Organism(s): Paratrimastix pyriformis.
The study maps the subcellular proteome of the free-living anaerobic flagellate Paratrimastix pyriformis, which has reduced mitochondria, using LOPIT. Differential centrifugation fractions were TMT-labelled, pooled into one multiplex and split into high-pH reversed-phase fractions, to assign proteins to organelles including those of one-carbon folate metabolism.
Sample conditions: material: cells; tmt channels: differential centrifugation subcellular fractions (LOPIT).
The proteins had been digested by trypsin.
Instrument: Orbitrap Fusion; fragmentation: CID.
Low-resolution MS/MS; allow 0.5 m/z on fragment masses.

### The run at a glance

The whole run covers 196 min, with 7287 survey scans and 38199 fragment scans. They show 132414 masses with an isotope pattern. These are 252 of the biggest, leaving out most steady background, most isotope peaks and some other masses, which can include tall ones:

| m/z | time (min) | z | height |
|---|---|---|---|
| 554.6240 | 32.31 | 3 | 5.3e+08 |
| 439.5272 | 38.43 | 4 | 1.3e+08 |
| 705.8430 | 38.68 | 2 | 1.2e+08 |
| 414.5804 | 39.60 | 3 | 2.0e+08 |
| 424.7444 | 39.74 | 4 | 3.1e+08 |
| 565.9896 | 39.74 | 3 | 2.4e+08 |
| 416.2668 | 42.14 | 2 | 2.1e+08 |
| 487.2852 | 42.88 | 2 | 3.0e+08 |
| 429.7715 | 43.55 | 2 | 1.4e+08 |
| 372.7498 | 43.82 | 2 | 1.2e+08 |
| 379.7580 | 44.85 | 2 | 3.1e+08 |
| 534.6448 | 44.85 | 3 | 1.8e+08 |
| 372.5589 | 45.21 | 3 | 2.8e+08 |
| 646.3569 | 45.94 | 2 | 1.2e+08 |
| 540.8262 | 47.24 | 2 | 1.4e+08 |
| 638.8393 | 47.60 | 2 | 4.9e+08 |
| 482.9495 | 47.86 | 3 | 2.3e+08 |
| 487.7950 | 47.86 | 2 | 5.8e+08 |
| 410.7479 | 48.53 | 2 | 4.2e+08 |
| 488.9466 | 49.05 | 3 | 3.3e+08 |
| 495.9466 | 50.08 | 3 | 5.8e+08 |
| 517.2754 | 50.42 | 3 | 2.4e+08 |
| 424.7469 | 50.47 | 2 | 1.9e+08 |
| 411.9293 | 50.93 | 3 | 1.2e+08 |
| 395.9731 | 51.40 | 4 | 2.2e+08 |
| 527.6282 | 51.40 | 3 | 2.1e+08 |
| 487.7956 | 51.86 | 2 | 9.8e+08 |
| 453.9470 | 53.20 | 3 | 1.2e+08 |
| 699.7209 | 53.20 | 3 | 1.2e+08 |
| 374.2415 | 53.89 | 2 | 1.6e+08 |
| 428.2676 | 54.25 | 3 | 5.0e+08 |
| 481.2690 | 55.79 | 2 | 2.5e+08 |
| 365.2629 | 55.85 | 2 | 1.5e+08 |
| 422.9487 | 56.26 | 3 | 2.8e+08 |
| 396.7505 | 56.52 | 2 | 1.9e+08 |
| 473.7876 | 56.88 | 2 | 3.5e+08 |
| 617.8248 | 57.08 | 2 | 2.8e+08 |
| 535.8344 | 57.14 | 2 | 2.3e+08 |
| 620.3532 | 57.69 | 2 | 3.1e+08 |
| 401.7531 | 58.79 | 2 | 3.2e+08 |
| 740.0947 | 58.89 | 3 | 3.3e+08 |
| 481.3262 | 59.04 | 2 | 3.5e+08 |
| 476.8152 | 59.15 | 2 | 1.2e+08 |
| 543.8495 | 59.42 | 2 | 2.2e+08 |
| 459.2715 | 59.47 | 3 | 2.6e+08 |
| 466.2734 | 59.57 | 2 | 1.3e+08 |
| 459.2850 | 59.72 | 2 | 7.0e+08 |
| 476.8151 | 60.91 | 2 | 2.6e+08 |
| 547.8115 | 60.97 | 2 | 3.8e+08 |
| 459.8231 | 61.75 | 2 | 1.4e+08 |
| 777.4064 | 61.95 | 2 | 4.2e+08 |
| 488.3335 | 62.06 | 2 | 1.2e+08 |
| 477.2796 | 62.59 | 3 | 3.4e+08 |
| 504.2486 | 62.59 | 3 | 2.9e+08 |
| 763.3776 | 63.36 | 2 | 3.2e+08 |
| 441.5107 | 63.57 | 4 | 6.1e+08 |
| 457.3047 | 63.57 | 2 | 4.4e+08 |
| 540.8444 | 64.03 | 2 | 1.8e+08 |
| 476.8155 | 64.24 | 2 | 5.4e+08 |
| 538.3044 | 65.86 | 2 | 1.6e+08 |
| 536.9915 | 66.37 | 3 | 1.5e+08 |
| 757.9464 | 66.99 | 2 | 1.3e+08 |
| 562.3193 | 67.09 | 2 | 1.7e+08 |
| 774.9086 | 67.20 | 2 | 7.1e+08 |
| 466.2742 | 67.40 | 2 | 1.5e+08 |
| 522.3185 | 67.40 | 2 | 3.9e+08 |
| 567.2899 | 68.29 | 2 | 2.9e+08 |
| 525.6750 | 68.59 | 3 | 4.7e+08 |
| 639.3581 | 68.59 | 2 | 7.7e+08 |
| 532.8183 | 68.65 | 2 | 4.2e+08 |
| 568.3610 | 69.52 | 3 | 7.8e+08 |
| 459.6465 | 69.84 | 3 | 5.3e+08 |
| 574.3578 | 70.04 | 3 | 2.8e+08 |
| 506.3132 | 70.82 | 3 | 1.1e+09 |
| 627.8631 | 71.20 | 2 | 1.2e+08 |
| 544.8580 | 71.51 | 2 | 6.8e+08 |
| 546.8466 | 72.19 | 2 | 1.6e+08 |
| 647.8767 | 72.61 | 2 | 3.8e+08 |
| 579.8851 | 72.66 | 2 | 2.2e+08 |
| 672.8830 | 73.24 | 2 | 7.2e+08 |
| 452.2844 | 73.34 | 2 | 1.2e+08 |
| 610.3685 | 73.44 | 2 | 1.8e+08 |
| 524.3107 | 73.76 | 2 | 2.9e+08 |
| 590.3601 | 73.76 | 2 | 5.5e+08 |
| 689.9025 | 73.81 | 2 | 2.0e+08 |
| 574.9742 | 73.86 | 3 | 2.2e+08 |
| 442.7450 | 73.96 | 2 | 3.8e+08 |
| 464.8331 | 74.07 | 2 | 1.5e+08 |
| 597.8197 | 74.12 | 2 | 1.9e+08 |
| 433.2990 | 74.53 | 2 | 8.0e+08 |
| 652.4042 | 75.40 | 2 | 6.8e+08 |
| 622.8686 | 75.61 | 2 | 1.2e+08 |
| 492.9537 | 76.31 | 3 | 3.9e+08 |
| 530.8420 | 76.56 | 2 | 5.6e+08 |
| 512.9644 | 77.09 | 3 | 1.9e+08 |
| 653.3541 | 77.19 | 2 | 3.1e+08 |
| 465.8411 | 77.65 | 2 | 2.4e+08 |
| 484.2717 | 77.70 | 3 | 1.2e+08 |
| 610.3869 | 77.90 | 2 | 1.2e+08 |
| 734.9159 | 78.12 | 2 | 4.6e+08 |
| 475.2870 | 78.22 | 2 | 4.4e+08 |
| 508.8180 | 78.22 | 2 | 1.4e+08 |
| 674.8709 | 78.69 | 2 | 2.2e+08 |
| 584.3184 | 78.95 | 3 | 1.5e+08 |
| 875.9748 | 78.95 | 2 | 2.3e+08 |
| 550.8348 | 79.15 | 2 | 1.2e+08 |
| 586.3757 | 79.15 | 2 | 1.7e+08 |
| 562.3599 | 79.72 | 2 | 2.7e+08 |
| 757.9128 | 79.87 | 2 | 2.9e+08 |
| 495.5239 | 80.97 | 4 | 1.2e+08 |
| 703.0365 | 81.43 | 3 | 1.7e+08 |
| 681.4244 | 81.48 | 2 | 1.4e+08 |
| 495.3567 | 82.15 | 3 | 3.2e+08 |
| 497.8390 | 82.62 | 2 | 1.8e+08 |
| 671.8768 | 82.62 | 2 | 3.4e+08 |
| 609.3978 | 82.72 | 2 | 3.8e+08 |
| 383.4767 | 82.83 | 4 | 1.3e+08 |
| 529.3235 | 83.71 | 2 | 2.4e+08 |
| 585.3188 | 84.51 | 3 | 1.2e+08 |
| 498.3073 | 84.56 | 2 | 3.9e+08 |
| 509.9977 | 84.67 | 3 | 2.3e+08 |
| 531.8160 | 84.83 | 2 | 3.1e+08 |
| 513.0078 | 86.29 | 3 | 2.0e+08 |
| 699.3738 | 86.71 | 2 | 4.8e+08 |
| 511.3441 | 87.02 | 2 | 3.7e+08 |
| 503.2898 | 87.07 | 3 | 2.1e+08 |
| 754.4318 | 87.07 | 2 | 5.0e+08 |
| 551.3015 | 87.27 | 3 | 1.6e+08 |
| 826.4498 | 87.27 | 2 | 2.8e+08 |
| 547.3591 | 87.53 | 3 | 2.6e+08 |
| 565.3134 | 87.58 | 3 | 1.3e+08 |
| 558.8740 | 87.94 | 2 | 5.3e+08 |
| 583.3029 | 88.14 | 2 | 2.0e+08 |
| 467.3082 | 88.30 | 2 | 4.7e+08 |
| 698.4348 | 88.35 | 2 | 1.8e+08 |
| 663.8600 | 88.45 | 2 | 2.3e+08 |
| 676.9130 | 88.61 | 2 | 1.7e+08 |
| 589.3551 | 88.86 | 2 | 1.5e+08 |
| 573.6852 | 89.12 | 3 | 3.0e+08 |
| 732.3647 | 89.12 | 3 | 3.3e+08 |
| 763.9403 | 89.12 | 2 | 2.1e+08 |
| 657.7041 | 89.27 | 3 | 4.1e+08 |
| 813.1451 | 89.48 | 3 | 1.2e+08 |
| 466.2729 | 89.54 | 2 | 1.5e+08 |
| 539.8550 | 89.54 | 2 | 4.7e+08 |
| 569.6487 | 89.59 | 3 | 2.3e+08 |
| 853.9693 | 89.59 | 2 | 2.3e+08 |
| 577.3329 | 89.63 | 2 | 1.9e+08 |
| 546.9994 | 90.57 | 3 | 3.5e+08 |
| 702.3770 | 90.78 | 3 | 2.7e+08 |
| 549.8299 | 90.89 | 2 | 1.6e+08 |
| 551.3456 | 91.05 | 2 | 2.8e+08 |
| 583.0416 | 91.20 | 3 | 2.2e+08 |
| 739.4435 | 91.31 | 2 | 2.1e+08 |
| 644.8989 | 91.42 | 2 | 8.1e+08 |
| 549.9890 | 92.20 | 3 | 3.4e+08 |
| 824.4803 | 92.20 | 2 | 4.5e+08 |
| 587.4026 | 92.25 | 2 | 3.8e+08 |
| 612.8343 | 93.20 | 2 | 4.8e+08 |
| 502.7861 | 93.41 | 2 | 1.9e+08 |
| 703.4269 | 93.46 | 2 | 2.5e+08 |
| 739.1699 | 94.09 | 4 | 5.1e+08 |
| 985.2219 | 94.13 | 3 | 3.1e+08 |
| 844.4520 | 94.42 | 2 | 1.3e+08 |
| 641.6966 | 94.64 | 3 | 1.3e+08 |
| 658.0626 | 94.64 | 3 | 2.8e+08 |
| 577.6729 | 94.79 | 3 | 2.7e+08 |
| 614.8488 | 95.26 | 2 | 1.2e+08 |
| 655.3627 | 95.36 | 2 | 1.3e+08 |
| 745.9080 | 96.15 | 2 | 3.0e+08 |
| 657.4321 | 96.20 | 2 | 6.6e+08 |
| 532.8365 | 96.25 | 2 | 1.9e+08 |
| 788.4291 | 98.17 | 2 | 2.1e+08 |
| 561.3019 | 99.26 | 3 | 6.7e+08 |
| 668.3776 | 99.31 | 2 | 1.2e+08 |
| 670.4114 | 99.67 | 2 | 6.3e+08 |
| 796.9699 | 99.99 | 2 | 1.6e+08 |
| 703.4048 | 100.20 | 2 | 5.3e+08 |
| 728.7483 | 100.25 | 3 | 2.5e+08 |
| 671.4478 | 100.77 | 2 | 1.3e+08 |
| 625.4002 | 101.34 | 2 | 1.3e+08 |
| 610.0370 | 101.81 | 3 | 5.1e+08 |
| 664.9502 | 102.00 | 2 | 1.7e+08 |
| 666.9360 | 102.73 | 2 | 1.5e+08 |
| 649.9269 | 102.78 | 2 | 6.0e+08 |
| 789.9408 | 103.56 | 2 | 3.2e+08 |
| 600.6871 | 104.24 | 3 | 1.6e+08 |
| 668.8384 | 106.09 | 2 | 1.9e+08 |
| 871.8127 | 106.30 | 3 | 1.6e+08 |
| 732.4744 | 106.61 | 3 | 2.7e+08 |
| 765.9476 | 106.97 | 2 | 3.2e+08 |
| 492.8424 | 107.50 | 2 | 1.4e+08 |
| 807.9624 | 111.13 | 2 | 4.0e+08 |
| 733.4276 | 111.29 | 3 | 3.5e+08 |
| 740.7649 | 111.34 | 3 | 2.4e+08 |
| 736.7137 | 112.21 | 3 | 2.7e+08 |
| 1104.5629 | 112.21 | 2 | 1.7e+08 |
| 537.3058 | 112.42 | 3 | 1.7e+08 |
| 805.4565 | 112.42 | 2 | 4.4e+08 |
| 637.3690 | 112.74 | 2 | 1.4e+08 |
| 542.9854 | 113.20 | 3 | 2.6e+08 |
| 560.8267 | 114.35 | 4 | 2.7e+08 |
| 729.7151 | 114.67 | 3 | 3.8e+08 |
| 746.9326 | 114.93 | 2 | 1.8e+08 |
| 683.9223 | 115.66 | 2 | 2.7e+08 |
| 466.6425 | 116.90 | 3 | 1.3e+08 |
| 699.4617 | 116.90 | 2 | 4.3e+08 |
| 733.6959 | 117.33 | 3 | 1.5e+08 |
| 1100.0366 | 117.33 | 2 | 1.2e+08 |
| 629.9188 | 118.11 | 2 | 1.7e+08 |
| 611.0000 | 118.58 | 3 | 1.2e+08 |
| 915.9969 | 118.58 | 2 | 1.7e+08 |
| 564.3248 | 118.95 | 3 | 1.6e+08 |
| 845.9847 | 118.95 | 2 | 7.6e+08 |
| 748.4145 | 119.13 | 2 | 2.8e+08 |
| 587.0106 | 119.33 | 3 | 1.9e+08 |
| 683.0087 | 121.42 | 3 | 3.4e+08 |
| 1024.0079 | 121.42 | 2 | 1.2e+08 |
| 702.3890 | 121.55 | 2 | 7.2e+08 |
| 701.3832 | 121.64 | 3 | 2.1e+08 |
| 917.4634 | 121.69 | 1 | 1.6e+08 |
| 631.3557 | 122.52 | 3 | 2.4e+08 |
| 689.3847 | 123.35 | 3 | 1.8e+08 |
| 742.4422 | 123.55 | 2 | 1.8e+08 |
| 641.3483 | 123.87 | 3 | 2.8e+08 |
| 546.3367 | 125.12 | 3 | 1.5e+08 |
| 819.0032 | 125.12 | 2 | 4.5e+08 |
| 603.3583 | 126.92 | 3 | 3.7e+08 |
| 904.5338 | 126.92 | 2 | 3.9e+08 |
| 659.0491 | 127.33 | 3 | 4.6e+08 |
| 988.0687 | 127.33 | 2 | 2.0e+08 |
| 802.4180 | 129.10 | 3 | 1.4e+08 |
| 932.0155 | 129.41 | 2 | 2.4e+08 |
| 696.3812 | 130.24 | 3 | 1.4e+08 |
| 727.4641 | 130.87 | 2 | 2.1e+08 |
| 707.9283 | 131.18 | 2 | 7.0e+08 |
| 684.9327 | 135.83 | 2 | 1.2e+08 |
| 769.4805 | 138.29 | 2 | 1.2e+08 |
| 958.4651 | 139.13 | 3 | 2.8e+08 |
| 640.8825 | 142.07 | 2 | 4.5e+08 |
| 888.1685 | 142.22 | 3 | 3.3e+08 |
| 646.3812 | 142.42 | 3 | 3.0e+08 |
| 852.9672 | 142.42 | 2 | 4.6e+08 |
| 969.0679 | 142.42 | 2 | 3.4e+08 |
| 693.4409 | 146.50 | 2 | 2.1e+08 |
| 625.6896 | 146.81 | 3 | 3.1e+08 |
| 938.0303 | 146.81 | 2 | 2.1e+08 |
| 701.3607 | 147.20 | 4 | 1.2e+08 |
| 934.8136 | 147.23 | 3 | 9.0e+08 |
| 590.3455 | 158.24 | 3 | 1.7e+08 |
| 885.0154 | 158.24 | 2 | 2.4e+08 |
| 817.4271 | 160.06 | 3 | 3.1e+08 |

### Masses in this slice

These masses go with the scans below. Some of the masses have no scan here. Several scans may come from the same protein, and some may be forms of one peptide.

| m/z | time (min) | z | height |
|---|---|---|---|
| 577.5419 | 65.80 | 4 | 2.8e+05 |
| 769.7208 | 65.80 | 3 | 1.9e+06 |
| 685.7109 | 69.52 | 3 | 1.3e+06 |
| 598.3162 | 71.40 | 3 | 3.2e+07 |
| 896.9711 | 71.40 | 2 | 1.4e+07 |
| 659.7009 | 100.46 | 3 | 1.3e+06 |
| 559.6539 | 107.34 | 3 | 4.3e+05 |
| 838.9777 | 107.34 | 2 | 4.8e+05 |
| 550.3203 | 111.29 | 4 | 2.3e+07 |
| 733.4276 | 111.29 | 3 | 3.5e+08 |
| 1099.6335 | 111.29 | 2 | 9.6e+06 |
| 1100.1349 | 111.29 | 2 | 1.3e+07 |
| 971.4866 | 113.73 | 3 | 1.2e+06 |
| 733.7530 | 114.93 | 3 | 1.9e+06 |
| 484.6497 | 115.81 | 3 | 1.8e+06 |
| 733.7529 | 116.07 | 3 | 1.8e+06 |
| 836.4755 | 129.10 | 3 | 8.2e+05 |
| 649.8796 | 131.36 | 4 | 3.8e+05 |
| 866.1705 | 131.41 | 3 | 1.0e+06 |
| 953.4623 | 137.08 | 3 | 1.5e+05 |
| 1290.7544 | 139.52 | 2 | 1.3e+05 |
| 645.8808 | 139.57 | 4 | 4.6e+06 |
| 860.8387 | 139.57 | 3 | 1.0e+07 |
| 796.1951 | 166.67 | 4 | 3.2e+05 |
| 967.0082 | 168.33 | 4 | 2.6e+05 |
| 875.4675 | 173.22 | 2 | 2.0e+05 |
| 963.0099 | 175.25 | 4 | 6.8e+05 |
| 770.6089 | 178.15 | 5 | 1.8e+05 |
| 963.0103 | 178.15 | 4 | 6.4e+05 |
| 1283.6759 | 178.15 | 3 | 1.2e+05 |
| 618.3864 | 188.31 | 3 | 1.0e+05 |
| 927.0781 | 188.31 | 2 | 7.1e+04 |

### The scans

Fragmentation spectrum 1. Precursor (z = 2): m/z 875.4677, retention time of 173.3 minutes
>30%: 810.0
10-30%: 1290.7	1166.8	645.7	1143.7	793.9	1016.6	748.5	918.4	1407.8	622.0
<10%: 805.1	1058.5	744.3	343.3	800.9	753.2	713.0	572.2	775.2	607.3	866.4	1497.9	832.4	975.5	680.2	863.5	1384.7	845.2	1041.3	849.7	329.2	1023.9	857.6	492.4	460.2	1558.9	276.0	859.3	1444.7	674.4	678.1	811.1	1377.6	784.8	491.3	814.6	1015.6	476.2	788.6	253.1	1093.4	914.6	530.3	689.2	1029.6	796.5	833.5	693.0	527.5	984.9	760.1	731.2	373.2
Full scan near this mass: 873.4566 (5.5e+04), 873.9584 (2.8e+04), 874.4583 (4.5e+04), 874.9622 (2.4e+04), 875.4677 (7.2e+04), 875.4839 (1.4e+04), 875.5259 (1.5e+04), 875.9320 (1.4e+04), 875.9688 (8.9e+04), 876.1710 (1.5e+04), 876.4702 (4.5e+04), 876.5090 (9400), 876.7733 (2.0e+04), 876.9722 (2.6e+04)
What each peak is: 373.2 y3, 460.2 y4, 607.3 y5, 832.4 y8, 1407.8 y13, 343.3 b1, 674.4 b4, 918.4 b6, 975.5 b7, 1143.7 b9, 1290.7 b10, 1377.6 b11, 1058.5 y10-H2O, 833.5 y8 isotope
ID: [TMT6plex]-LPSFDEGPAFSQLL
Conf.: firm, 99%
Source protein: EF-hand domain-containing protein (PAPYR_11849, A0ABQ8U2Y1)

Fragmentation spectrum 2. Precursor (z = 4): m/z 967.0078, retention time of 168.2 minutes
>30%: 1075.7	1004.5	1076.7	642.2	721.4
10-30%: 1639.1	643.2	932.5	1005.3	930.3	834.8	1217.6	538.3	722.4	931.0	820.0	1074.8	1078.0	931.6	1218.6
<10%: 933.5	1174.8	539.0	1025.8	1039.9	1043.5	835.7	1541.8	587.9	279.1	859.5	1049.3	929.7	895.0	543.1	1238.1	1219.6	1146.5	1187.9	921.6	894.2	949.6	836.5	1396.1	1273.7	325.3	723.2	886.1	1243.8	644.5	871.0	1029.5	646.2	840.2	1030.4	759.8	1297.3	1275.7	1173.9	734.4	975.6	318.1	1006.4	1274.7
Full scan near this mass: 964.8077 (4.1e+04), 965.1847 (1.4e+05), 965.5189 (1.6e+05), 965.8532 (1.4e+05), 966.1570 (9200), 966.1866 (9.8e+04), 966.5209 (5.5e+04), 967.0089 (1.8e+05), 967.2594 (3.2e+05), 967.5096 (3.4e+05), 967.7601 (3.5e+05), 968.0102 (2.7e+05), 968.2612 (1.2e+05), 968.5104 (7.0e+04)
What each peak is: 721.4 y4, 834.8 y5, 921.6 y6, 1075.7 y8, 538.3 y8++, 1174.8 y9, 587.9 y9++, 1273.7 y10, 1004.5 y19++, 1039.9 y20++, 318.1 b2, 642.2 b5, 930.3 b17++, 643.2 b5 isotope, 835.7 y5 isotope, 1076.7 y8 isotope, 1274.7 y10 isotope
ID: [Acetyl]-M[Oxidation]QPQVPQFGAM[Oxidation]PQMAAAPVAAPVAGAVVPGSLPTFK[TMT6plex]
Conf.: tentative, 50%
Close rivals: [Acetyl]-M[Oxidation]QPQVPQFGAMPQM[Oxidation]AAAPVAAPVAGAVVPGSLPTFK[TMT6plex] [tentative, 40%]
Source protein: GTP-binding nuclear protein (PAPYR_169, A0ABQ8UYU6)

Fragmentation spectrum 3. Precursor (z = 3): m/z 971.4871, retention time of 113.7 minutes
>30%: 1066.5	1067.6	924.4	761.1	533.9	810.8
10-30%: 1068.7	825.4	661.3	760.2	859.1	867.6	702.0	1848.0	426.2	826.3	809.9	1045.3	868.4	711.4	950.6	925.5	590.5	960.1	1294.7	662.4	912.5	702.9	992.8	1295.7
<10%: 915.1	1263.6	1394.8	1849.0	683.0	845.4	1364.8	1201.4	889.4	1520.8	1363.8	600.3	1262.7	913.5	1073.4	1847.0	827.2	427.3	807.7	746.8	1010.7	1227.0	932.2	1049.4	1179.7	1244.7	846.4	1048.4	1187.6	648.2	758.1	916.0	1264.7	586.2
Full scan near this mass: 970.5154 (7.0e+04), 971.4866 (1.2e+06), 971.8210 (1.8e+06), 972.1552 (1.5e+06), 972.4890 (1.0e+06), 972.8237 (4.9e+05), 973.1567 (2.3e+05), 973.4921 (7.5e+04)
What each peak is: 426.2 y4, 600.3 y6, 825.4 y8, 912.5 y9, 1066.5 y11, 533.9 y11++, 1179.7 y12, 590.5 y12++, 1294.7 y13, 648.2 y13++, 746.8 y15++, 661.3 b4, 845.4 b6, 1262.7 b10, 1363.8 b11, 760.2 b13++, 809.9 b14++, 867.6 b15++, 1847.0 b16, 924.4 b16++, 711.4 y7-NH3, 1048.4 y11-H2O, 915.1 b16-H2O++, 427.3 y4 isotope, 662.4 b4 isotope, 846.4 b6 isotope, 913.5 y9 isotope, 1295.7 y13 isotope
ID: [TMT6plex]-LTGC[Carbamidomethyl]PSSGC[Carbamidomethyl]ITGVVDLPGSPQSSPGPR
Conf.: firm, 99%
Source protein: EF-hand domain-containing protein (PAPYR_11849, A0ABQ8U2Y1)

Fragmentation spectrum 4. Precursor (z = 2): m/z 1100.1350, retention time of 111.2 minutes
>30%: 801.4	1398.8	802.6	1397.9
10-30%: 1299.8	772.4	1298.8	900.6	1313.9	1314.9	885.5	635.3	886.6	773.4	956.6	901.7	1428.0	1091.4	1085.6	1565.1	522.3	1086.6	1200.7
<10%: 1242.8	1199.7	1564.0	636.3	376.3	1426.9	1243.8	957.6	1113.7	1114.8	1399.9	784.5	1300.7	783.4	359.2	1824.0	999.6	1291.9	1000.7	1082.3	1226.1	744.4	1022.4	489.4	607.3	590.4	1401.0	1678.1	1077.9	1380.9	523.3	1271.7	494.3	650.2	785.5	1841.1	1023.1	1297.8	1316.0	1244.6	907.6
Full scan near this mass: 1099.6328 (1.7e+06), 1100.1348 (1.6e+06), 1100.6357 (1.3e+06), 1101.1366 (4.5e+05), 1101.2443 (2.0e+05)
What each peak is: 376.3 y1, 489.4 y2, 590.4 y3, 801.4 y5, 900.6 y6, 999.6 y7, 1113.7 y8, 1242.8 y9, 1313.9 y10, 1426.9 y11, 1564.0 y12, 522.3 b2, 635.3 b3, 772.4 b4, 885.5 b5, 956.6 b6, 1085.6 b7, 1199.7 b8, 1298.8 b9, 1397.9 b10, 784.5 y5-NH3, 1380.9 b10-NH3, 494.3 a2, 607.3 a3, 744.4 a4, 523.3 b2 isotope, 636.3 b3 isotope, 773.4 b4 isotope, 785.5 y5-NH3 isotope, 802.6 y5 isotope, 901.7 y6 isotope, 957.6 b6 isotope, 1086.6 b7 isotope, 1243.8 y9 isotope, 1314.9 y10 isotope, 1565.1 y12 isotope
ID: [TMT6plex]-EYLHLAENVVPNTLK[TMT6plex] picked at isotope +1
Conf.: firm, 98%
Source protein: 40S ribosomal protein S10 (PAPYR_6032, A0ABQ8UG20)

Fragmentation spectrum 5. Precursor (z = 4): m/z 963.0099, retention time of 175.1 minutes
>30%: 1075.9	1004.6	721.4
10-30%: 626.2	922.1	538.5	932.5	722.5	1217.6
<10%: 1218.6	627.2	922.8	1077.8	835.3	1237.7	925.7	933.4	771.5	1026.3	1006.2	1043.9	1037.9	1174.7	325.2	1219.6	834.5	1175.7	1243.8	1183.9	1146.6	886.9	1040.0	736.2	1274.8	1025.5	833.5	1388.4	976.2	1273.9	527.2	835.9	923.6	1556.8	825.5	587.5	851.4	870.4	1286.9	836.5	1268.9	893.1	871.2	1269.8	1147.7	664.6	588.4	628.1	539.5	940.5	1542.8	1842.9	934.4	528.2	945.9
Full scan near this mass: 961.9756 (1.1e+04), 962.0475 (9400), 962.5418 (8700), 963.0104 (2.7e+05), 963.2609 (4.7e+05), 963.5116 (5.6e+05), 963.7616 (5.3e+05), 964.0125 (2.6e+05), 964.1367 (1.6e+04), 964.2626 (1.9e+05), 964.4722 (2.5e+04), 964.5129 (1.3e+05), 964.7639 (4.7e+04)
What each peak is: 721.4 y4, 834.5 y5, 538.5 y8++, 1174.7 y9, 1273.9 y10, 835.3 y15++, 527.2 b4, 626.2 b5, 851.4 b7, 1842.9 b17, 922.1 b17++, 833.5 b7-H2O, 627.2 b5 isotope, 722.5 y4 isotope, 1175.7 y9 isotope
ID: [Acetyl]-MQPQVPQFGAM[Oxidation]PQMAAAPVAAPVAGAVVPGSLPTFK[TMT6plex]
Conf.: tentative, 45%
Close rivals: [Acetyl]-MQPQVPQFGAMPQM[Oxidation]AAAPVAAPVAGAVVPGSLPTFK[TMT6plex] [tentative, 45%]
Source protein: GTP-binding nuclear protein (PAPYR_169, A0ABQ8UYU6)

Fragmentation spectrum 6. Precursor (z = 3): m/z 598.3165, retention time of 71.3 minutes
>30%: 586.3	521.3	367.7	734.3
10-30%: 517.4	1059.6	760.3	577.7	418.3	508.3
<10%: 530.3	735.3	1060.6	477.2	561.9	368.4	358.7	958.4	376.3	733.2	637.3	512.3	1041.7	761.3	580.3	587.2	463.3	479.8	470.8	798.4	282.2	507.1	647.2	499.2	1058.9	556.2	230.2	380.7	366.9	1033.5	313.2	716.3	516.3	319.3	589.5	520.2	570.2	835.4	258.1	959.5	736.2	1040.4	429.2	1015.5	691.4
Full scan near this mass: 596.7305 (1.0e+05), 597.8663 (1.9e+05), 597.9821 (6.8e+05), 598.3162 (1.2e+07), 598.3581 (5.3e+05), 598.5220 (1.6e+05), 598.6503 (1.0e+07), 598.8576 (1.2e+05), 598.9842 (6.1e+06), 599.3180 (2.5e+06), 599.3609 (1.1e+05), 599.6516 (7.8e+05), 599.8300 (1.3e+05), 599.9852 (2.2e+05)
What each peak is: 376.3 y1, 477.2 y2, 637.3 y3, 734.3 y4, 367.7 y4++, 418.3 y5++, 517.4 y7++, 647.2 b3, 760.3 b4, 958.4 b6, 479.8 b6++, 1059.6 b7, 530.3 b7++, 508.3 y7-H2O++, 470.8 b6-H2O++, 521.3 b7-H2O++, 735.3 y4 isotope, 761.3 b4 isotope, 959.5 b6 isotope, 1060.6 b7 isotope
ID: [TMT6plex]-QEC[Carbamidomethyl]LPTTPC[Carbamidomethyl]TK[TMT6plex]
Conf.: firm, 99%
Source protein: PSI domain-containing protein (PAPYR_1971, A0ABQ8USA2)

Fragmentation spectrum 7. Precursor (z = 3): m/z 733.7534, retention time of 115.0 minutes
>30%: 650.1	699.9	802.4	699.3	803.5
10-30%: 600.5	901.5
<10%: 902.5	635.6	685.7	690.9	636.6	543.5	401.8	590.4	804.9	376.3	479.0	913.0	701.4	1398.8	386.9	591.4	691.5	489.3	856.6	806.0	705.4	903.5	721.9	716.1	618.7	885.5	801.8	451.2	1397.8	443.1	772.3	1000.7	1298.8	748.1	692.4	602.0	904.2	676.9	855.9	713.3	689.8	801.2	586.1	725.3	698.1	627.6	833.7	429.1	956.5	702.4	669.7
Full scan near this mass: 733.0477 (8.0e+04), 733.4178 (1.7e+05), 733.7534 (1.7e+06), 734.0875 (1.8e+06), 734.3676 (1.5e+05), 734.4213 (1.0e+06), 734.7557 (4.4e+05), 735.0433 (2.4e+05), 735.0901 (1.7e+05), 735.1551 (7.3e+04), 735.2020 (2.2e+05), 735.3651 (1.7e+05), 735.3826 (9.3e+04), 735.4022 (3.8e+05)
What each peak is: 376.3 y1, 489.3 y2, 590.4 y3, 705.4 y4, 802.4 y5, 401.8 y5++, 901.5 y6, 386.9 b4++, 479.0 b6++, 543.5 b7++, 600.5 b8++, 650.1 b9++, 699.3 b10++, 803.5 y5 isotope, 902.5 y6 isotope
ID: [TMT6plex]-EYLHLAENVVPN[Deamidated]TLK[TMT6plex]
Conf.: good, 90%
Source protein: 40S ribosomal protein S10 (PAPYR_6032, A0ABQ8UG20)

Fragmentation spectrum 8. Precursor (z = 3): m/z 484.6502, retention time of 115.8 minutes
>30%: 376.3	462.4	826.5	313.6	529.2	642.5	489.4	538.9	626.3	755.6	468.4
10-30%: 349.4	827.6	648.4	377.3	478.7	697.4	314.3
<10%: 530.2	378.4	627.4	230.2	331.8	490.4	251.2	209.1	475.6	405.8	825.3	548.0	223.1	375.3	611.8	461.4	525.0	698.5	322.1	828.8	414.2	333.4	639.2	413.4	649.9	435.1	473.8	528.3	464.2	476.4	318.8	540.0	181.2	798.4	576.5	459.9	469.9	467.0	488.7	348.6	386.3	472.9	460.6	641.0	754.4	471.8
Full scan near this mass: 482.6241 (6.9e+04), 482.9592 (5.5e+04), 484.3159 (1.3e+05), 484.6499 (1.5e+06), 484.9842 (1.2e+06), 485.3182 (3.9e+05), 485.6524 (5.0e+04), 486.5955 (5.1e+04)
What each peak is: 376.3 y1, 489.4 y2, 626.3 y3, 313.6 y3++, 697.4 y4, 349.4 y4++, 405.8 y5++, 462.4 y6++, 414.2 b2, 529.2 b3, 642.5 b4, 755.6 b5, 826.5 b6, 538.9 b8++, 478.7 precursor-H2O+++, 377.3 y1 isotope, 490.4 y2 isotope, 530.2 b3 isotope, 627.4 y3 isotope, 698.5 y4 isotope, 827.6 b6 isotope
ID: [TMT6plex]-ALDILAHLK[TMT6plex]
Conf.: firm, 99%
Source protein: Transcription elongation factor S-II (PAPYR_1271, A0ABQ8UU87)

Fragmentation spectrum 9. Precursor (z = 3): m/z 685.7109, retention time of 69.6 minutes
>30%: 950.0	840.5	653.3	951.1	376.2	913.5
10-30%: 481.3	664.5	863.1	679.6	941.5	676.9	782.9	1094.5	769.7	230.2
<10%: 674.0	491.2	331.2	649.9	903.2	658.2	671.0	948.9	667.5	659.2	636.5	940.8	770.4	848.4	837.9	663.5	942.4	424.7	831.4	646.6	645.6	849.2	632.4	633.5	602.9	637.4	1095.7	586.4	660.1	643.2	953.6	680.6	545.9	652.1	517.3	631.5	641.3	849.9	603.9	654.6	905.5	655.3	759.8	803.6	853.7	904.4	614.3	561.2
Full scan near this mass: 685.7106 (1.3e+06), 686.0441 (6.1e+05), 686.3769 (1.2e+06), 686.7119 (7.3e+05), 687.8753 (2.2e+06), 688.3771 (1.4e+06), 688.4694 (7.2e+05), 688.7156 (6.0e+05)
What each peak is: 376.2 y1, 491.2 y2, 481.3 y4++, 545.9 y5++, 602.9 y6++, 769.7 y9++, 863.1 y10++, 331.2 b1, 517.3 b2, 1094.5 b7, 782.9 b9++, 840.5 b10++, 679.6 precursor-H2O+++
ID: [TMT6plex]-TWC[Carbamidomethyl]SSNEIK[TMT6plex]DK[TMT6plex]
Conf.: firm, 99%
Source protein: CCR4-NOT transcription complex subunit 3 (PAPYR_9958, A0ABQ8UAW5)

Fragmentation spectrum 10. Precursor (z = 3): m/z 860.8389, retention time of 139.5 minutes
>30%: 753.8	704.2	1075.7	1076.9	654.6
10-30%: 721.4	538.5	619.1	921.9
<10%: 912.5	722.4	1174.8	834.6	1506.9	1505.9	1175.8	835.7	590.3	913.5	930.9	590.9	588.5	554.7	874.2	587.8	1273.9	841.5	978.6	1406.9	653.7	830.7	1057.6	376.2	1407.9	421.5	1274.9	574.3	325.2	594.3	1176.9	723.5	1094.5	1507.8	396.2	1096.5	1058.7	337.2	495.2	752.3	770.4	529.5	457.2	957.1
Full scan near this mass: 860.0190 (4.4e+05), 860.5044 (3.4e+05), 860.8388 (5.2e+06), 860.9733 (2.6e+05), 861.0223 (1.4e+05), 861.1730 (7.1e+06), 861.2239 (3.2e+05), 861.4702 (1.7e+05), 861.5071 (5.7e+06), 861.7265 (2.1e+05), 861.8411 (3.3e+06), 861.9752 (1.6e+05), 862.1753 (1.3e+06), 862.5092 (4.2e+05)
What each peak is: 721.4 y4, 834.6 y5, 1075.7 y8, 538.5 y8++, 1174.8 y9, 587.8 y9++, 1273.9 y10, 841.5 b7, 912.5 b8, 590.3 b11++, 619.1 b12++, 654.6 b13++, 1406.9 b14, 704.2 b14++, 1505.9 b15, 753.8 b15++, 874.2 b18++, 930.9 b19++, 921.9 b19-H2O++, 722.4 y4 isotope, 835.7 y5 isotope, 913.5 b8 isotope, 1076.9 y8 isotope, 1175.8 y9 isotope, 1274.9 y10 isotope, 1407.9 b14 isotope, 1506.9 b15 isotope
ID: [TMT6plex]-MAAAPVAAPVAGAVVPGSLPTFK[TMT6plex]
Conf.: firm, 99%
Source protein: GTP-binding nuclear protein (PAPYR_169, A0ABQ8UYU6)

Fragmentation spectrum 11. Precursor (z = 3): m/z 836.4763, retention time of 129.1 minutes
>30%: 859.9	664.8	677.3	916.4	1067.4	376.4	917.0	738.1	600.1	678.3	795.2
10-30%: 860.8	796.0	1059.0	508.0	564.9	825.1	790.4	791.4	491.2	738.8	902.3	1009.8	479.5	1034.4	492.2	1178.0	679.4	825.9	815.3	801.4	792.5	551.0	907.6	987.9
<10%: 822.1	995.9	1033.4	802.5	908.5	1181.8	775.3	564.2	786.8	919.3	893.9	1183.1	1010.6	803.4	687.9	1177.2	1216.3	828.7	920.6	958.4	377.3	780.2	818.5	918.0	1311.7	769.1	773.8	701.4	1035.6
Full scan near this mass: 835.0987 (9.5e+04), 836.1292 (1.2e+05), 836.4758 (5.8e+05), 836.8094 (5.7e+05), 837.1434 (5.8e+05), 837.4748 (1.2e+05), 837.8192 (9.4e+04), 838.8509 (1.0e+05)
What each peak is: 376.4 y1, 491.2 y2, 677.3 y3, 790.4 y4, 919.3 y5, 1033.4 y6, 828.7 b3, 479.5 b4++, 508.0 b5++, 600.1 b7++, 664.8 b8++, 738.1 b9++, 795.2 b10++, 859.9 b11++, 916.4 b12++, 377.3 y1 isotope, 678.3 y3 isotope
ID: [TMT6plex]-K[TMT6plex]IQEGIAEFNEIWDK[TMT6plex]
Conf.: firm, 99%
Source protein: CCR4-NOT transcription complex subunit 3 (PAPYR_9958, A0ABQ8UAW5)

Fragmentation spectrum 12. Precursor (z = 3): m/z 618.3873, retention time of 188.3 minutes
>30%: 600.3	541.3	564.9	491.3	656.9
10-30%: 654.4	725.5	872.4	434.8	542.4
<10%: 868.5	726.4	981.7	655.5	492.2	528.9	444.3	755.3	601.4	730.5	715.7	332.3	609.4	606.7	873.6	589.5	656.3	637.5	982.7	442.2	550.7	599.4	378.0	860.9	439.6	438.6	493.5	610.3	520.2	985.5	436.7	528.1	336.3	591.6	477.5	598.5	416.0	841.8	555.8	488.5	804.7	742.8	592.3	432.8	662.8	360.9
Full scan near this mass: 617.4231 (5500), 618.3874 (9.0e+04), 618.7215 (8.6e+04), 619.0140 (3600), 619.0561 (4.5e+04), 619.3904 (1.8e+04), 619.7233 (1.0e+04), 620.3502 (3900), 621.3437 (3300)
What each peak is: 444.3 y4, 541.3 y5, 654.4 y6, 725.5 y7, 872.4 y8, 868.5 b6, 434.8 b6++, 981.7 b7, 491.3 b7++, 564.9 b8++, 600.3 b9++, 656.9 b10++, 542.4 y5 isotope, 655.5 y6 isotope, 726.4 y7 isotope, 873.6 y8 isotope, 982.7 b7 isotope
ID: [TMT6plex]-LSPIDLLFAIPVVAR
Conf.: firm, 99%
Source protein: F-box domain-containing protein (PAPYR_8892, A0ABQ8UDV2)

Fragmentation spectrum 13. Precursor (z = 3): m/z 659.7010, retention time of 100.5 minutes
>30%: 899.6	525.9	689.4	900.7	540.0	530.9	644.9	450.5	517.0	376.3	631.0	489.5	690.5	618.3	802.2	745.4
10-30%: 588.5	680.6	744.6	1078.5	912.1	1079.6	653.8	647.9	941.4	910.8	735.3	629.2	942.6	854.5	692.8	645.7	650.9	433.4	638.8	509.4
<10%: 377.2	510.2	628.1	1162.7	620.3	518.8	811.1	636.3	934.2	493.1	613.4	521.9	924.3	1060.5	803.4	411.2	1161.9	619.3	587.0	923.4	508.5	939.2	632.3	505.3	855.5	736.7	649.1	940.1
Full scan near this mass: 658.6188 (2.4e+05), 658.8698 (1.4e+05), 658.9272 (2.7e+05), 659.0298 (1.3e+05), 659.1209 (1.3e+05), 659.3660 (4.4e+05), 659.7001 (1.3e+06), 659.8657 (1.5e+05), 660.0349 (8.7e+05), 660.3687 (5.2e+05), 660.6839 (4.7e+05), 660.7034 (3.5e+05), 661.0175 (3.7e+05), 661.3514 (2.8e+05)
What each peak is: 376.3 y1, 489.5 y2, 618.3 y3, 689.4 y4, 802.2 y5, 899.6 y6, 450.5 y6++, 518.8 y7++, 854.5 b5, 941.4 b6, 1078.5 b7, 540.0 b7++, 588.5 b8++, 644.9 b9++, 680.6 b10++, 745.4 b11++, 735.3 b4-H2O, 923.4 b6-H2O, 1060.5 b7-H2O, 530.9 b7-H2O++, 653.8 precursor-H2O+++, 377.2 y1 isotope, 619.3 y3 isotope, 690.5 y4 isotope, 803.4 y5 isotope, 855.5 b5 isotope, 900.7 y6 isotope, 1079.6 b7 isotope
ID: [TMT6plex]-DFW[Trp->Kynurenin]ATSHPIAELK[TMT6plex]
Conf.: good, 85%
Source protein: 40S ribosomal protein S10 (PAPYR_6032, A0ABQ8UG20)

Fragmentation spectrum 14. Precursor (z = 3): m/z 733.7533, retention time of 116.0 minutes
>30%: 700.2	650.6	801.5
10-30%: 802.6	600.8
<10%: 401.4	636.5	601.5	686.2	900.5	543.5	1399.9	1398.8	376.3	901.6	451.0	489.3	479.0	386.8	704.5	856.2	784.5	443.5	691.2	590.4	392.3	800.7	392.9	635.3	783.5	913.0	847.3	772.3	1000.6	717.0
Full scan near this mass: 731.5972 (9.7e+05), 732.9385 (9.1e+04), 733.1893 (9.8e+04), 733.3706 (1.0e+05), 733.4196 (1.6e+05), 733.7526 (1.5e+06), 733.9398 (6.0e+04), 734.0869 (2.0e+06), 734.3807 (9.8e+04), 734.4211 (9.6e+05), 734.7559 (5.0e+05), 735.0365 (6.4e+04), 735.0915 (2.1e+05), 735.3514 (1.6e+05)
The same precursor as scan 7. A modification may sit on another residue here, which would move the fragments between the two sites. Recurring here: that scan's b6++, b7++, b8++, b9++, y1, y2, y3 and y5++.
What each peak is: 376.3 y1, 489.3 y2, 590.4 y3, 704.5 y4, 801.5 y5, 401.4 y5++, 900.5 y6, 451.0 y6++, 635.3 b3, 772.3 b4, 386.8 b4++, 479.0 b6++, 543.5 b7++, 600.8 b8++, 650.6 b9++, 1398.8 b10, 700.2 b10++, 856.2 b13++, 802.6 y5 isotope, 901.6 y6 isotope
ID: [TMT6plex]-EYLHLAEN[Deamidated]VVPNTLK[TMT6plex]
Conf.: good, 90%
Source protein: 40S ribosomal protein S10 (PAPYR_6032, A0ABQ8UG20)

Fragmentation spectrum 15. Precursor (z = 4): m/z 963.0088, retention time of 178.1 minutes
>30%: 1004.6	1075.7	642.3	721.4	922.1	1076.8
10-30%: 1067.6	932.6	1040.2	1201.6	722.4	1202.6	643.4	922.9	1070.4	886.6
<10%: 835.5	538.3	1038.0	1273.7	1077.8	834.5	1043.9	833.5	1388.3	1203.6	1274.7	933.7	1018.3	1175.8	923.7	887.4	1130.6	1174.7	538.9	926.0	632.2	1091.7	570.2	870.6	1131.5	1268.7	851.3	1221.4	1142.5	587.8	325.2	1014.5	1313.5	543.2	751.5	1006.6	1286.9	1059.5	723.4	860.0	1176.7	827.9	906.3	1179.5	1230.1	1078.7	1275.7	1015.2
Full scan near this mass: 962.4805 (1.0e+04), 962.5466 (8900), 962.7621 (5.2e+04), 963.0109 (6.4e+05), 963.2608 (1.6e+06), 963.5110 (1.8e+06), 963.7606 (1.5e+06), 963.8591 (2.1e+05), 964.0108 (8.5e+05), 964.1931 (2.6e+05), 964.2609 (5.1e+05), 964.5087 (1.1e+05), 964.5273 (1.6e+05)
Against scan 10, the neutral mass is about 1268.51 Da heavier. Recurring here: that scan's y4, y5, y8++, y9, y9++ and y10.
What each peak is: 721.4 y4, 834.5 y5, 538.3 y8++, 1174.7 y9, 587.8 y9++, 1273.7 y10, 870.6 y16++, 543.2 b4, 642.3 b5, 1014.5 b8, 1142.5 b10, 886.6 b16++, 922.1 b17++, 1130.6 b22-H2O++, 643.4 b5 isotope, 722.4 y4 isotope, 1274.7 y10 isotope
ID: [Acetyl]-M[Oxidation]QPQVPQFGAMPQMAAAPVAAPVAGAVVPGSLPTFK[TMT6plex]
Conf.: good, 90%
Source protein: GTP-binding nuclear protein (PAPYR_169, A0ABQ8UYU6)

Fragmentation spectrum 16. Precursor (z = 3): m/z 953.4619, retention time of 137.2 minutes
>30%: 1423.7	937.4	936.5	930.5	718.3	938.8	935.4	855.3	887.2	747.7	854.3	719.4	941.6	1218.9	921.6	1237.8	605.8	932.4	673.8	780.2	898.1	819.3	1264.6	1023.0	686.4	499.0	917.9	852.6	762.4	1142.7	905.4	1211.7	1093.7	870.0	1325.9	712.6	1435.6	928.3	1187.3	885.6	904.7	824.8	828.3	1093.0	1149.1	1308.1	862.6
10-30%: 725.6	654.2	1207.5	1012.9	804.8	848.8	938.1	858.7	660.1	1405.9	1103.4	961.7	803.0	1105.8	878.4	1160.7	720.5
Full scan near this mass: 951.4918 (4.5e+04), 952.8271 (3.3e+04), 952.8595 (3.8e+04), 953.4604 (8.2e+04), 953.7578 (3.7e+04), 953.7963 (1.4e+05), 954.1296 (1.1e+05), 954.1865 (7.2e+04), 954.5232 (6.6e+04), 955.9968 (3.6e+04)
What each peak is: 686.4 y6, 1211.7 y11, 1423.7 y13, 712.6 y13++, 855.3 y17++, 961.7 y19++, 937.4 b6, 1435.6 b12, 718.3 b12++, 824.8 b14++, 930.5 b16++, 1187.3 b21++, 1237.8 b22++
ID: [TMT6plex]-WDSTFAPDGTGAPDPDEIAEATPIR
Conf.: good, 90%
Source protein: Versican core protein (PAPYR_7664, A0ABQ8UCD4)

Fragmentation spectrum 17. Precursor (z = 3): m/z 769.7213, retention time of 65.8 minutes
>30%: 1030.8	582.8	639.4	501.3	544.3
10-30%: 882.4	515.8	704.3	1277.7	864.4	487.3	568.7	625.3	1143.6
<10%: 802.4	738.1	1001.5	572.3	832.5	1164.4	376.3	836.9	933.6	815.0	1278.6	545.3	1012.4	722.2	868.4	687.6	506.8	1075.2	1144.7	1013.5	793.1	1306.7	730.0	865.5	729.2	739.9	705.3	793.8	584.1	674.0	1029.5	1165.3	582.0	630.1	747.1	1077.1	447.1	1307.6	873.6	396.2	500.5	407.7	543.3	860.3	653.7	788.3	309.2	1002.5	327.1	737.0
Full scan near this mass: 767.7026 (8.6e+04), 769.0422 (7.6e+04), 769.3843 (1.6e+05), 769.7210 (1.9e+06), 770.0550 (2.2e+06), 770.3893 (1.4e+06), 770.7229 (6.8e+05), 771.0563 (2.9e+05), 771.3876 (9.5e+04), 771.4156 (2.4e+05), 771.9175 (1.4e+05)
What each peak is: 376.3 y1, 544.3 y3, 704.3 y4, 832.5 y5, 933.6 y6, 1030.8 y7, 515.8 y7++, 1143.6 y8, 572.3 y8++, 1306.7 y9, 568.7 y12+++, 864.4 b5, 1001.5 b6, 1164.4 b7, 582.8 b7++, 1277.7 b8, 639.4 b8++, 802.4 b11++, 882.4 b12++, 506.8 y7-H2O++, 501.3 b6++ or b2-NH3, 545.3 y3 isotope, 705.3 y4 isotope, 865.5 b5 isotope, 1002.5 b6 isotope, 1144.7 y8 isotope, 1165.3 b7 isotope, 1278.6 b8 isotope, 1307.6 y9 isotope
ID: [TMT6plex]-C[Carbamidomethyl]QSC[Carbamidomethyl]VHYLPTQC[Carbamidomethyl]PAK[TMT6plex]
Conf.: firm, 99%
Source protein: PSI domain-containing protein (PAPYR_1971, A0ABQ8USA2)

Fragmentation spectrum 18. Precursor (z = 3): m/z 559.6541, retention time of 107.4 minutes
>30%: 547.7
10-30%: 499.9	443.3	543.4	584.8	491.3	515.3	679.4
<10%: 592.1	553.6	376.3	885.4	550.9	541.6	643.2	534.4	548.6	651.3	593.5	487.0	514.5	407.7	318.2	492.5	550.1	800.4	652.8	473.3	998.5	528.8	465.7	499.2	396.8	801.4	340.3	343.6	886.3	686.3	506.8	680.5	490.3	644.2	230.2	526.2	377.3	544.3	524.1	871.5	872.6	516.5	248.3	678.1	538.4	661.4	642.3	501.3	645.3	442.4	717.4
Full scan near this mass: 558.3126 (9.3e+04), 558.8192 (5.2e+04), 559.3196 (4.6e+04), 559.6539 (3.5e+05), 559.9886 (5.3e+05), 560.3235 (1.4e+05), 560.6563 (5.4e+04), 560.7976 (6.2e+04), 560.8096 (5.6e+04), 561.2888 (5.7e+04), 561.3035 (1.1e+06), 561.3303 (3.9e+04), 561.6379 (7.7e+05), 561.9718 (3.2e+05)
What each peak is: 376.3 y1, 491.3 y2, 592.1 y3, 679.4 y4, 407.7 b5++, 885.4 b6, 443.3 b6++, 499.9 b7++, 543.4 b8++, 651.3 b10++, 534.4 b8-H2O++, 584.8 b9-H2O++, 553.6 precursor-H2O+++, 377.3 y1 isotope, 680.5 y4 isotope, 886.3 b6 isotope
ID: [TMT6plex]-VDLEQALSTDK[TMT6plex]
Conf.: good, 90%
Source protein: Transcription elongation factor S-II (PAPYR_1271, A0ABQ8UU87)

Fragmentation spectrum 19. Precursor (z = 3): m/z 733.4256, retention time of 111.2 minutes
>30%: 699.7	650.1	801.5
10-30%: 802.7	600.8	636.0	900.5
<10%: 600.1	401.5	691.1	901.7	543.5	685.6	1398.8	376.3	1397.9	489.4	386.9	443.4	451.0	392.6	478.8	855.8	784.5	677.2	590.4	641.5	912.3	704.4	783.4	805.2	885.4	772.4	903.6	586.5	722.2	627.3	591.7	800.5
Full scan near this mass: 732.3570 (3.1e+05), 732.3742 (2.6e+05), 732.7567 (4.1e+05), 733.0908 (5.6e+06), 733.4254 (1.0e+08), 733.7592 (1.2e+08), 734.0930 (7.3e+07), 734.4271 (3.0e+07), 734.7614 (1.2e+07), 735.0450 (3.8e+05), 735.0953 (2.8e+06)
Against scan 14, this peptide measures about 0.98 Da lighter. Recurring here: that scan's b10++, b13++, y1, y2, y5, y5++, y6 and y6++.
What each peak is: 376.3 y1, 489.4 y2, 801.5 y5, 401.5 y5++, 900.5 y6, 451.0 y6++, 386.9 b4++, 443.4 b5++, 478.8 b6++, 543.5 b7++, 600.1 b8++, 650.1 b9++, 1397.9 b10, 699.7 b10++, 855.8 b13++, 784.5 y5-NH3, 802.7 y5 isotope, 901.7 y6 isotope
ID: [TMT6plex]-EYLHLAENVVPNTLK[TMT6plex]
Conf.: firm, 99%
Source protein: 40S ribosomal protein S10 (PAPYR_6032, A0ABQ8UG20)

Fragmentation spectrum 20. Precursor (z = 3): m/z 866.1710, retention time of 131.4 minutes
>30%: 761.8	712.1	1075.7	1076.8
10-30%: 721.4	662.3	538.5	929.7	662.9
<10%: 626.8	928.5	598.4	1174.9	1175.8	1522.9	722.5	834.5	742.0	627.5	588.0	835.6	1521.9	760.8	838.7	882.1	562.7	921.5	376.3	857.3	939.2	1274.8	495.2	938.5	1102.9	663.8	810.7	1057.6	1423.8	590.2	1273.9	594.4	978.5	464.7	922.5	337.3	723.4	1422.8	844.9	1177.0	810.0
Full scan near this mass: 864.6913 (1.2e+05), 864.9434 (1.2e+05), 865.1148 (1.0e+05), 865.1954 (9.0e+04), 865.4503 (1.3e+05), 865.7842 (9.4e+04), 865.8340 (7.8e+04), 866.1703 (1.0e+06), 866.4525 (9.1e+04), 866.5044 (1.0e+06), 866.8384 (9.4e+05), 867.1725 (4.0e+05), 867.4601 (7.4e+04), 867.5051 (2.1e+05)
Relative to scan 10, the neutral mass is about 16.00 Da heavier. Recurring here: that scan's y4, y5, y8, y8++, y9 and y9++. Moved by the same mass, divided by the ion's charge: that scan's b7 to 857.3, b8 to 928.5, b11++ to 598.4, b12++ to 626.8, b13++ to 662.3.
What each peak is: 376.3 y1, 721.4 y4, 834.5 y5, 921.5 y6, 1075.7 y8, 538.5 y8++, 1174.9 y9, 588.0 y9++, 857.3 b7, 928.5 b8, 598.4 b11++, 626.8 b12++, 662.3 b13++, 1422.8 b14, 712.1 b14++, 1521.9 b15, 761.8 b15++, 838.7 b17++, 882.1 b18++, 929.7 b19-H2O++, 722.5 y4 isotope, 922.5 y6 isotope, 1076.8 y8 isotope, 1175.8 y9 isotope
ID: [TMT6plex]-M[Oxidation]AAAPVAAPVAGAVVPGSLPTFK[TMT6plex]
Conf.: firm, 99%
Source protein: GTP-binding nuclear protein (PAPYR_169, A0ABQ8UYU6)

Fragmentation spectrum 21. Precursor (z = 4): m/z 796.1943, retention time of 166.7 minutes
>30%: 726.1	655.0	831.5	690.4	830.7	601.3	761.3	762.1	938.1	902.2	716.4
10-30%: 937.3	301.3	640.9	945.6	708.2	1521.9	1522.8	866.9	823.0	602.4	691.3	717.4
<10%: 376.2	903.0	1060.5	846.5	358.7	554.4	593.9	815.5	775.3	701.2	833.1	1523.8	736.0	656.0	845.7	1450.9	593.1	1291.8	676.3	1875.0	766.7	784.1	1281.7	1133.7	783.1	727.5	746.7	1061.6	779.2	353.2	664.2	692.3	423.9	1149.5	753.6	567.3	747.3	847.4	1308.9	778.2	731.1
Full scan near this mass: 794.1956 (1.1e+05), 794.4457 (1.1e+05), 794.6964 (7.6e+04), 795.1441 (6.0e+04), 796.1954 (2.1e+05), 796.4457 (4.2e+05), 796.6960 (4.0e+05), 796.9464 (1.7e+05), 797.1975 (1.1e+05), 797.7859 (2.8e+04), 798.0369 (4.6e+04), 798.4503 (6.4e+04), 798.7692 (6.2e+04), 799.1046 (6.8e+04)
What each peak is: 376.2 y1, 601.3 y3, 301.3 y3++, 716.4 y4, 358.7 y4++, 815.5 y5, 1308.9 y10, 655.0 y10++, 830.7 y14++, 866.9 y15++, 1133.7 b8, 640.9 b9++, 1450.9 b11, 726.1 b11++, 1521.9 b12, 761.3 b12++, 845.7 b14++, 937.3 b16++, 690.4 y11++ or b10++, 902.2 y16++ or b15++, 602.4 y3 isotope, 717.4 y4 isotope, 1522.8 b12 isotope
ID: [TMT6plex]-LIGDNN[Deamidated]LYFVAAPALAPPEVAVDPQK[TMT6plex]
Conf.: tentative, 45%
Close rivals: [TMT6plex]-LIGDN[Deamidated]NLYFVAAPALAPPEVAVDPQK[TMT6plex] [tentative, 40%]
Source protein: GTP-binding nuclear protein (PAPYR_169, A0ABQ8UYU6)

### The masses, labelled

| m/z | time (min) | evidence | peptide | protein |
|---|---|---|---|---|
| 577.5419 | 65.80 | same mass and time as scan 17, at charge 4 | [TMT6plex]-C[Carbamidomethyl]QSC[Carbamidomethyl]VHYLPTQC[Carbamidomethyl]PAK[TMT6plex] | PSI domain-containing protein (A0ABQ8USA2) |
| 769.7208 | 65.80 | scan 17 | [TMT6plex]-C[Carbamidomethyl]QSC[Carbamidomethyl]VHYLPTQC[Carbamidomethyl]PAK[TMT6plex] | PSI domain-containing protein (A0ABQ8USA2) |
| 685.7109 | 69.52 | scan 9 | [TMT6plex]-TWC[Carbamidomethyl]SSNEIK[TMT6plex]DK[TMT6plex] | CCR4-NOT transcription complex subunit 3 (A0ABQ8UAW5) |
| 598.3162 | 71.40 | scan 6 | [TMT6plex]-QEC[Carbamidomethyl]LPTTPC[Carbamidomethyl]TK[TMT6plex] | PSI domain-containing protein (A0ABQ8USA2) |
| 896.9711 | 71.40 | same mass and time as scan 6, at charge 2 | [TMT6plex]-QEC[Carbamidomethyl]LPTTPC[Carbamidomethyl]TK[TMT6plex] | PSI domain-containing protein (A0ABQ8USA2) |
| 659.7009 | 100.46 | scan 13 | [TMT6plex]-DFW[Trp->Kynurenin]ATSHPIAELK[TMT6plex] | 40S ribosomal protein S10 (A0ABQ8UG20) |
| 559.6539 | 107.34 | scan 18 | [TMT6plex]-VDLEQALSTDK[TMT6plex] | Transcription elongation factor S-II (A0ABQ8UU87) |
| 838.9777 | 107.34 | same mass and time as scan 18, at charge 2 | [TMT6plex]-VDLEQALSTDK[TMT6plex] | Transcription elongation factor S-II (A0ABQ8UU87) |
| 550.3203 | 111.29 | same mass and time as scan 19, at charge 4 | [TMT6plex]-EYLHLAENVVPNTLK[TMT6plex] | 40S ribosomal protein S10 (A0ABQ8UG20) |
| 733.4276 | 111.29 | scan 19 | [TMT6plex]-EYLHLAENVVPNTLK[TMT6plex] | 40S ribosomal protein S10 (A0ABQ8UG20) |
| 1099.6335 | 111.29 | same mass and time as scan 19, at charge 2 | [TMT6plex]-EYLHLAENVVPNTLK[TMT6plex] | 40S ribosomal protein S10 (A0ABQ8UG20) |
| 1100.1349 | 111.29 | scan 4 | [TMT6plex]-EYLHLAENVVPNTLK[TMT6plex] picked at isotope +1 | 40S ribosomal protein S10 (A0ABQ8UG20) |
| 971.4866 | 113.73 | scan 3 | [TMT6plex]-LTGC[Carbamidomethyl]PSSGC[Carbamidomethyl]ITGVVDLPGSPQSSPGPR | EF-hand domain-containing protein (A0ABQ8U2Y1) |
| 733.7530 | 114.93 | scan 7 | [TMT6plex]-EYLHLAENVVPN[Deamidated]TLK[TMT6plex] | 40S ribosomal protein S10 (A0ABQ8UG20) |
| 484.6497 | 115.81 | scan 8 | [TMT6plex]-ALDILAHLK[TMT6plex] | Transcription elongation factor S-II (A0ABQ8UU87) |
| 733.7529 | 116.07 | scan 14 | [TMT6plex]-EYLHLAEN[Deamidated]VVPNTLK[TMT6plex] | 40S ribosomal protein S10 (A0ABQ8UG20) |
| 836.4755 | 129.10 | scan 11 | [TMT6plex]-K[TMT6plex]IQEGIAEFNEIWDK[TMT6plex] | CCR4-NOT transcription complex subunit 3 (A0ABQ8UAW5) |
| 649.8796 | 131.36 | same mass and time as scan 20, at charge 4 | [TMT6plex]-M[Oxidation]AAAPVAAPVAGAVVPGSLPTFK[TMT6plex] | GTP-binding nuclear protein (A0ABQ8UYU6) |
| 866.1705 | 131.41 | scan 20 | [TMT6plex]-M[Oxidation]AAAPVAAPVAGAVVPGSLPTFK[TMT6plex] | GTP-binding nuclear protein (A0ABQ8UYU6) |
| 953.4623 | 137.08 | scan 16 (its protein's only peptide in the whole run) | [TMT6plex]-WDSTFAPDGTGAPDPDEIAEATPIR | Versican core protein (A0ABQ8UCD4) (rests on one peptide) |
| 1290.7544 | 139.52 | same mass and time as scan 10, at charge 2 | [TMT6plex]-MAAAPVAAPVAGAVVPGSLPTFK[TMT6plex] | GTP-binding nuclear protein (A0ABQ8UYU6) |
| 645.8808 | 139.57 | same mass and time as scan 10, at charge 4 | [TMT6plex]-MAAAPVAAPVAGAVVPGSLPTFK[TMT6plex] | GTP-binding nuclear protein (A0ABQ8UYU6) |
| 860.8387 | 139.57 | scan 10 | [TMT6plex]-MAAAPVAAPVAGAVVPGSLPTFK[TMT6plex] | GTP-binding nuclear protein (A0ABQ8UYU6) |
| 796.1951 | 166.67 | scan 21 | [TMT6plex]-LIGDNN[Deamidated]LYFVAAPALAPPEVAVDPQK[TMT6plex] (site uncertain) | GTP-binding nuclear protein (A0ABQ8UYU6) |
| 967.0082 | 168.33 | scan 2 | [Acetyl]-M[Oxidation]QPQVPQFGAM[Oxidation]PQMAAAPVAAPVAGAVVPGSLPTFK[TMT6plex] (site uncertain) | GTP-binding nuclear protein (A0ABQ8UYU6) |
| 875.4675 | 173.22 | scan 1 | [TMT6plex]-LPSFDEGPAFSQLL | EF-hand domain-containing protein (A0ABQ8U2Y1) |
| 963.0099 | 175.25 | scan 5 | [Acetyl]-MQPQVPQFGAM[Oxidation]PQMAAAPVAAPVAGAVVPGSLPTFK[TMT6plex] (site uncertain) | GTP-binding nuclear protein (A0ABQ8UYU6) |
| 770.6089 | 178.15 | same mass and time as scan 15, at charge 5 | [Acetyl]-M[Oxidation]QPQVPQFGAMPQMAAAPVAAPVAGAVVPGSLPTFK[TMT6plex] | GTP-binding nuclear protein (A0ABQ8UYU6) |
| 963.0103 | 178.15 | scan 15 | [Acetyl]-M[Oxidation]QPQVPQFGAMPQMAAAPVAAPVAGAVVPGSLPTFK[TMT6plex] | GTP-binding nuclear protein (A0ABQ8UYU6) |
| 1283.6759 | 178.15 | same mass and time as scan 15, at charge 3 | [Acetyl]-M[Oxidation]QPQVPQFGAMPQMAAAPVAAPVAGAVVPGSLPTFK[TMT6plex] | GTP-binding nuclear protein (A0ABQ8UYU6) |
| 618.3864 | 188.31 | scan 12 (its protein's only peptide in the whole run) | [TMT6plex]-LSPIDLLFAIPVVAR | F-box domain-containing protein (A0ABQ8UDV2) (rests on one peptide) |
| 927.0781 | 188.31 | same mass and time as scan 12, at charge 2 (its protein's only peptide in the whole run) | [TMT6plex]-LSPIDLLFAIPVVAR | F-box domain-containing protein (A0ABQ8UDV2) (rests on one peptide) |

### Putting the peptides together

- Scans 1 and 3: 2 peptides of EF-hand domain-containing protein (PAPYR_11849, A0ABQ8U2Y1). These scans cover residues 177-203 and 347-360 of its 446 residues.
- Scans 2, 5, 10, 15, 20 and 21: 3 peptides of GTP-binding nuclear protein (PAPYR_169, A0ABQ8UYU6). These scans cover residues 1-36 and 192-217 of its 241 residues.
- Scans 4, 7, 13, 14 and 19: 2 peptides of 40S ribosomal protein S10 (PAPYR_6032, A0ABQ8UG20). These scans cover residues 94-106 and 149-163 of its 221 residues.
- Scans 6 and 17: 2 peptides of PSI domain-containing protein (PAPYR_1971, A0ABQ8USA2). These scans cover residues 164-178 and 212-222 of its 397 residues.
- Scans 8 and 18: 2 peptides of Transcription elongation factor S-II (PAPYR_1271, A0ABQ8UU87). These scans cover residues 11-21 and 27-35 of its 311 residues.
- Scans 9 and 11: 2 peptides of CCR4-NOT transcription complex subunit 3 (PAPYR_9958, A0ABQ8UAW5). These scans cover residues 17-31 and 64-74 of its 683 residues.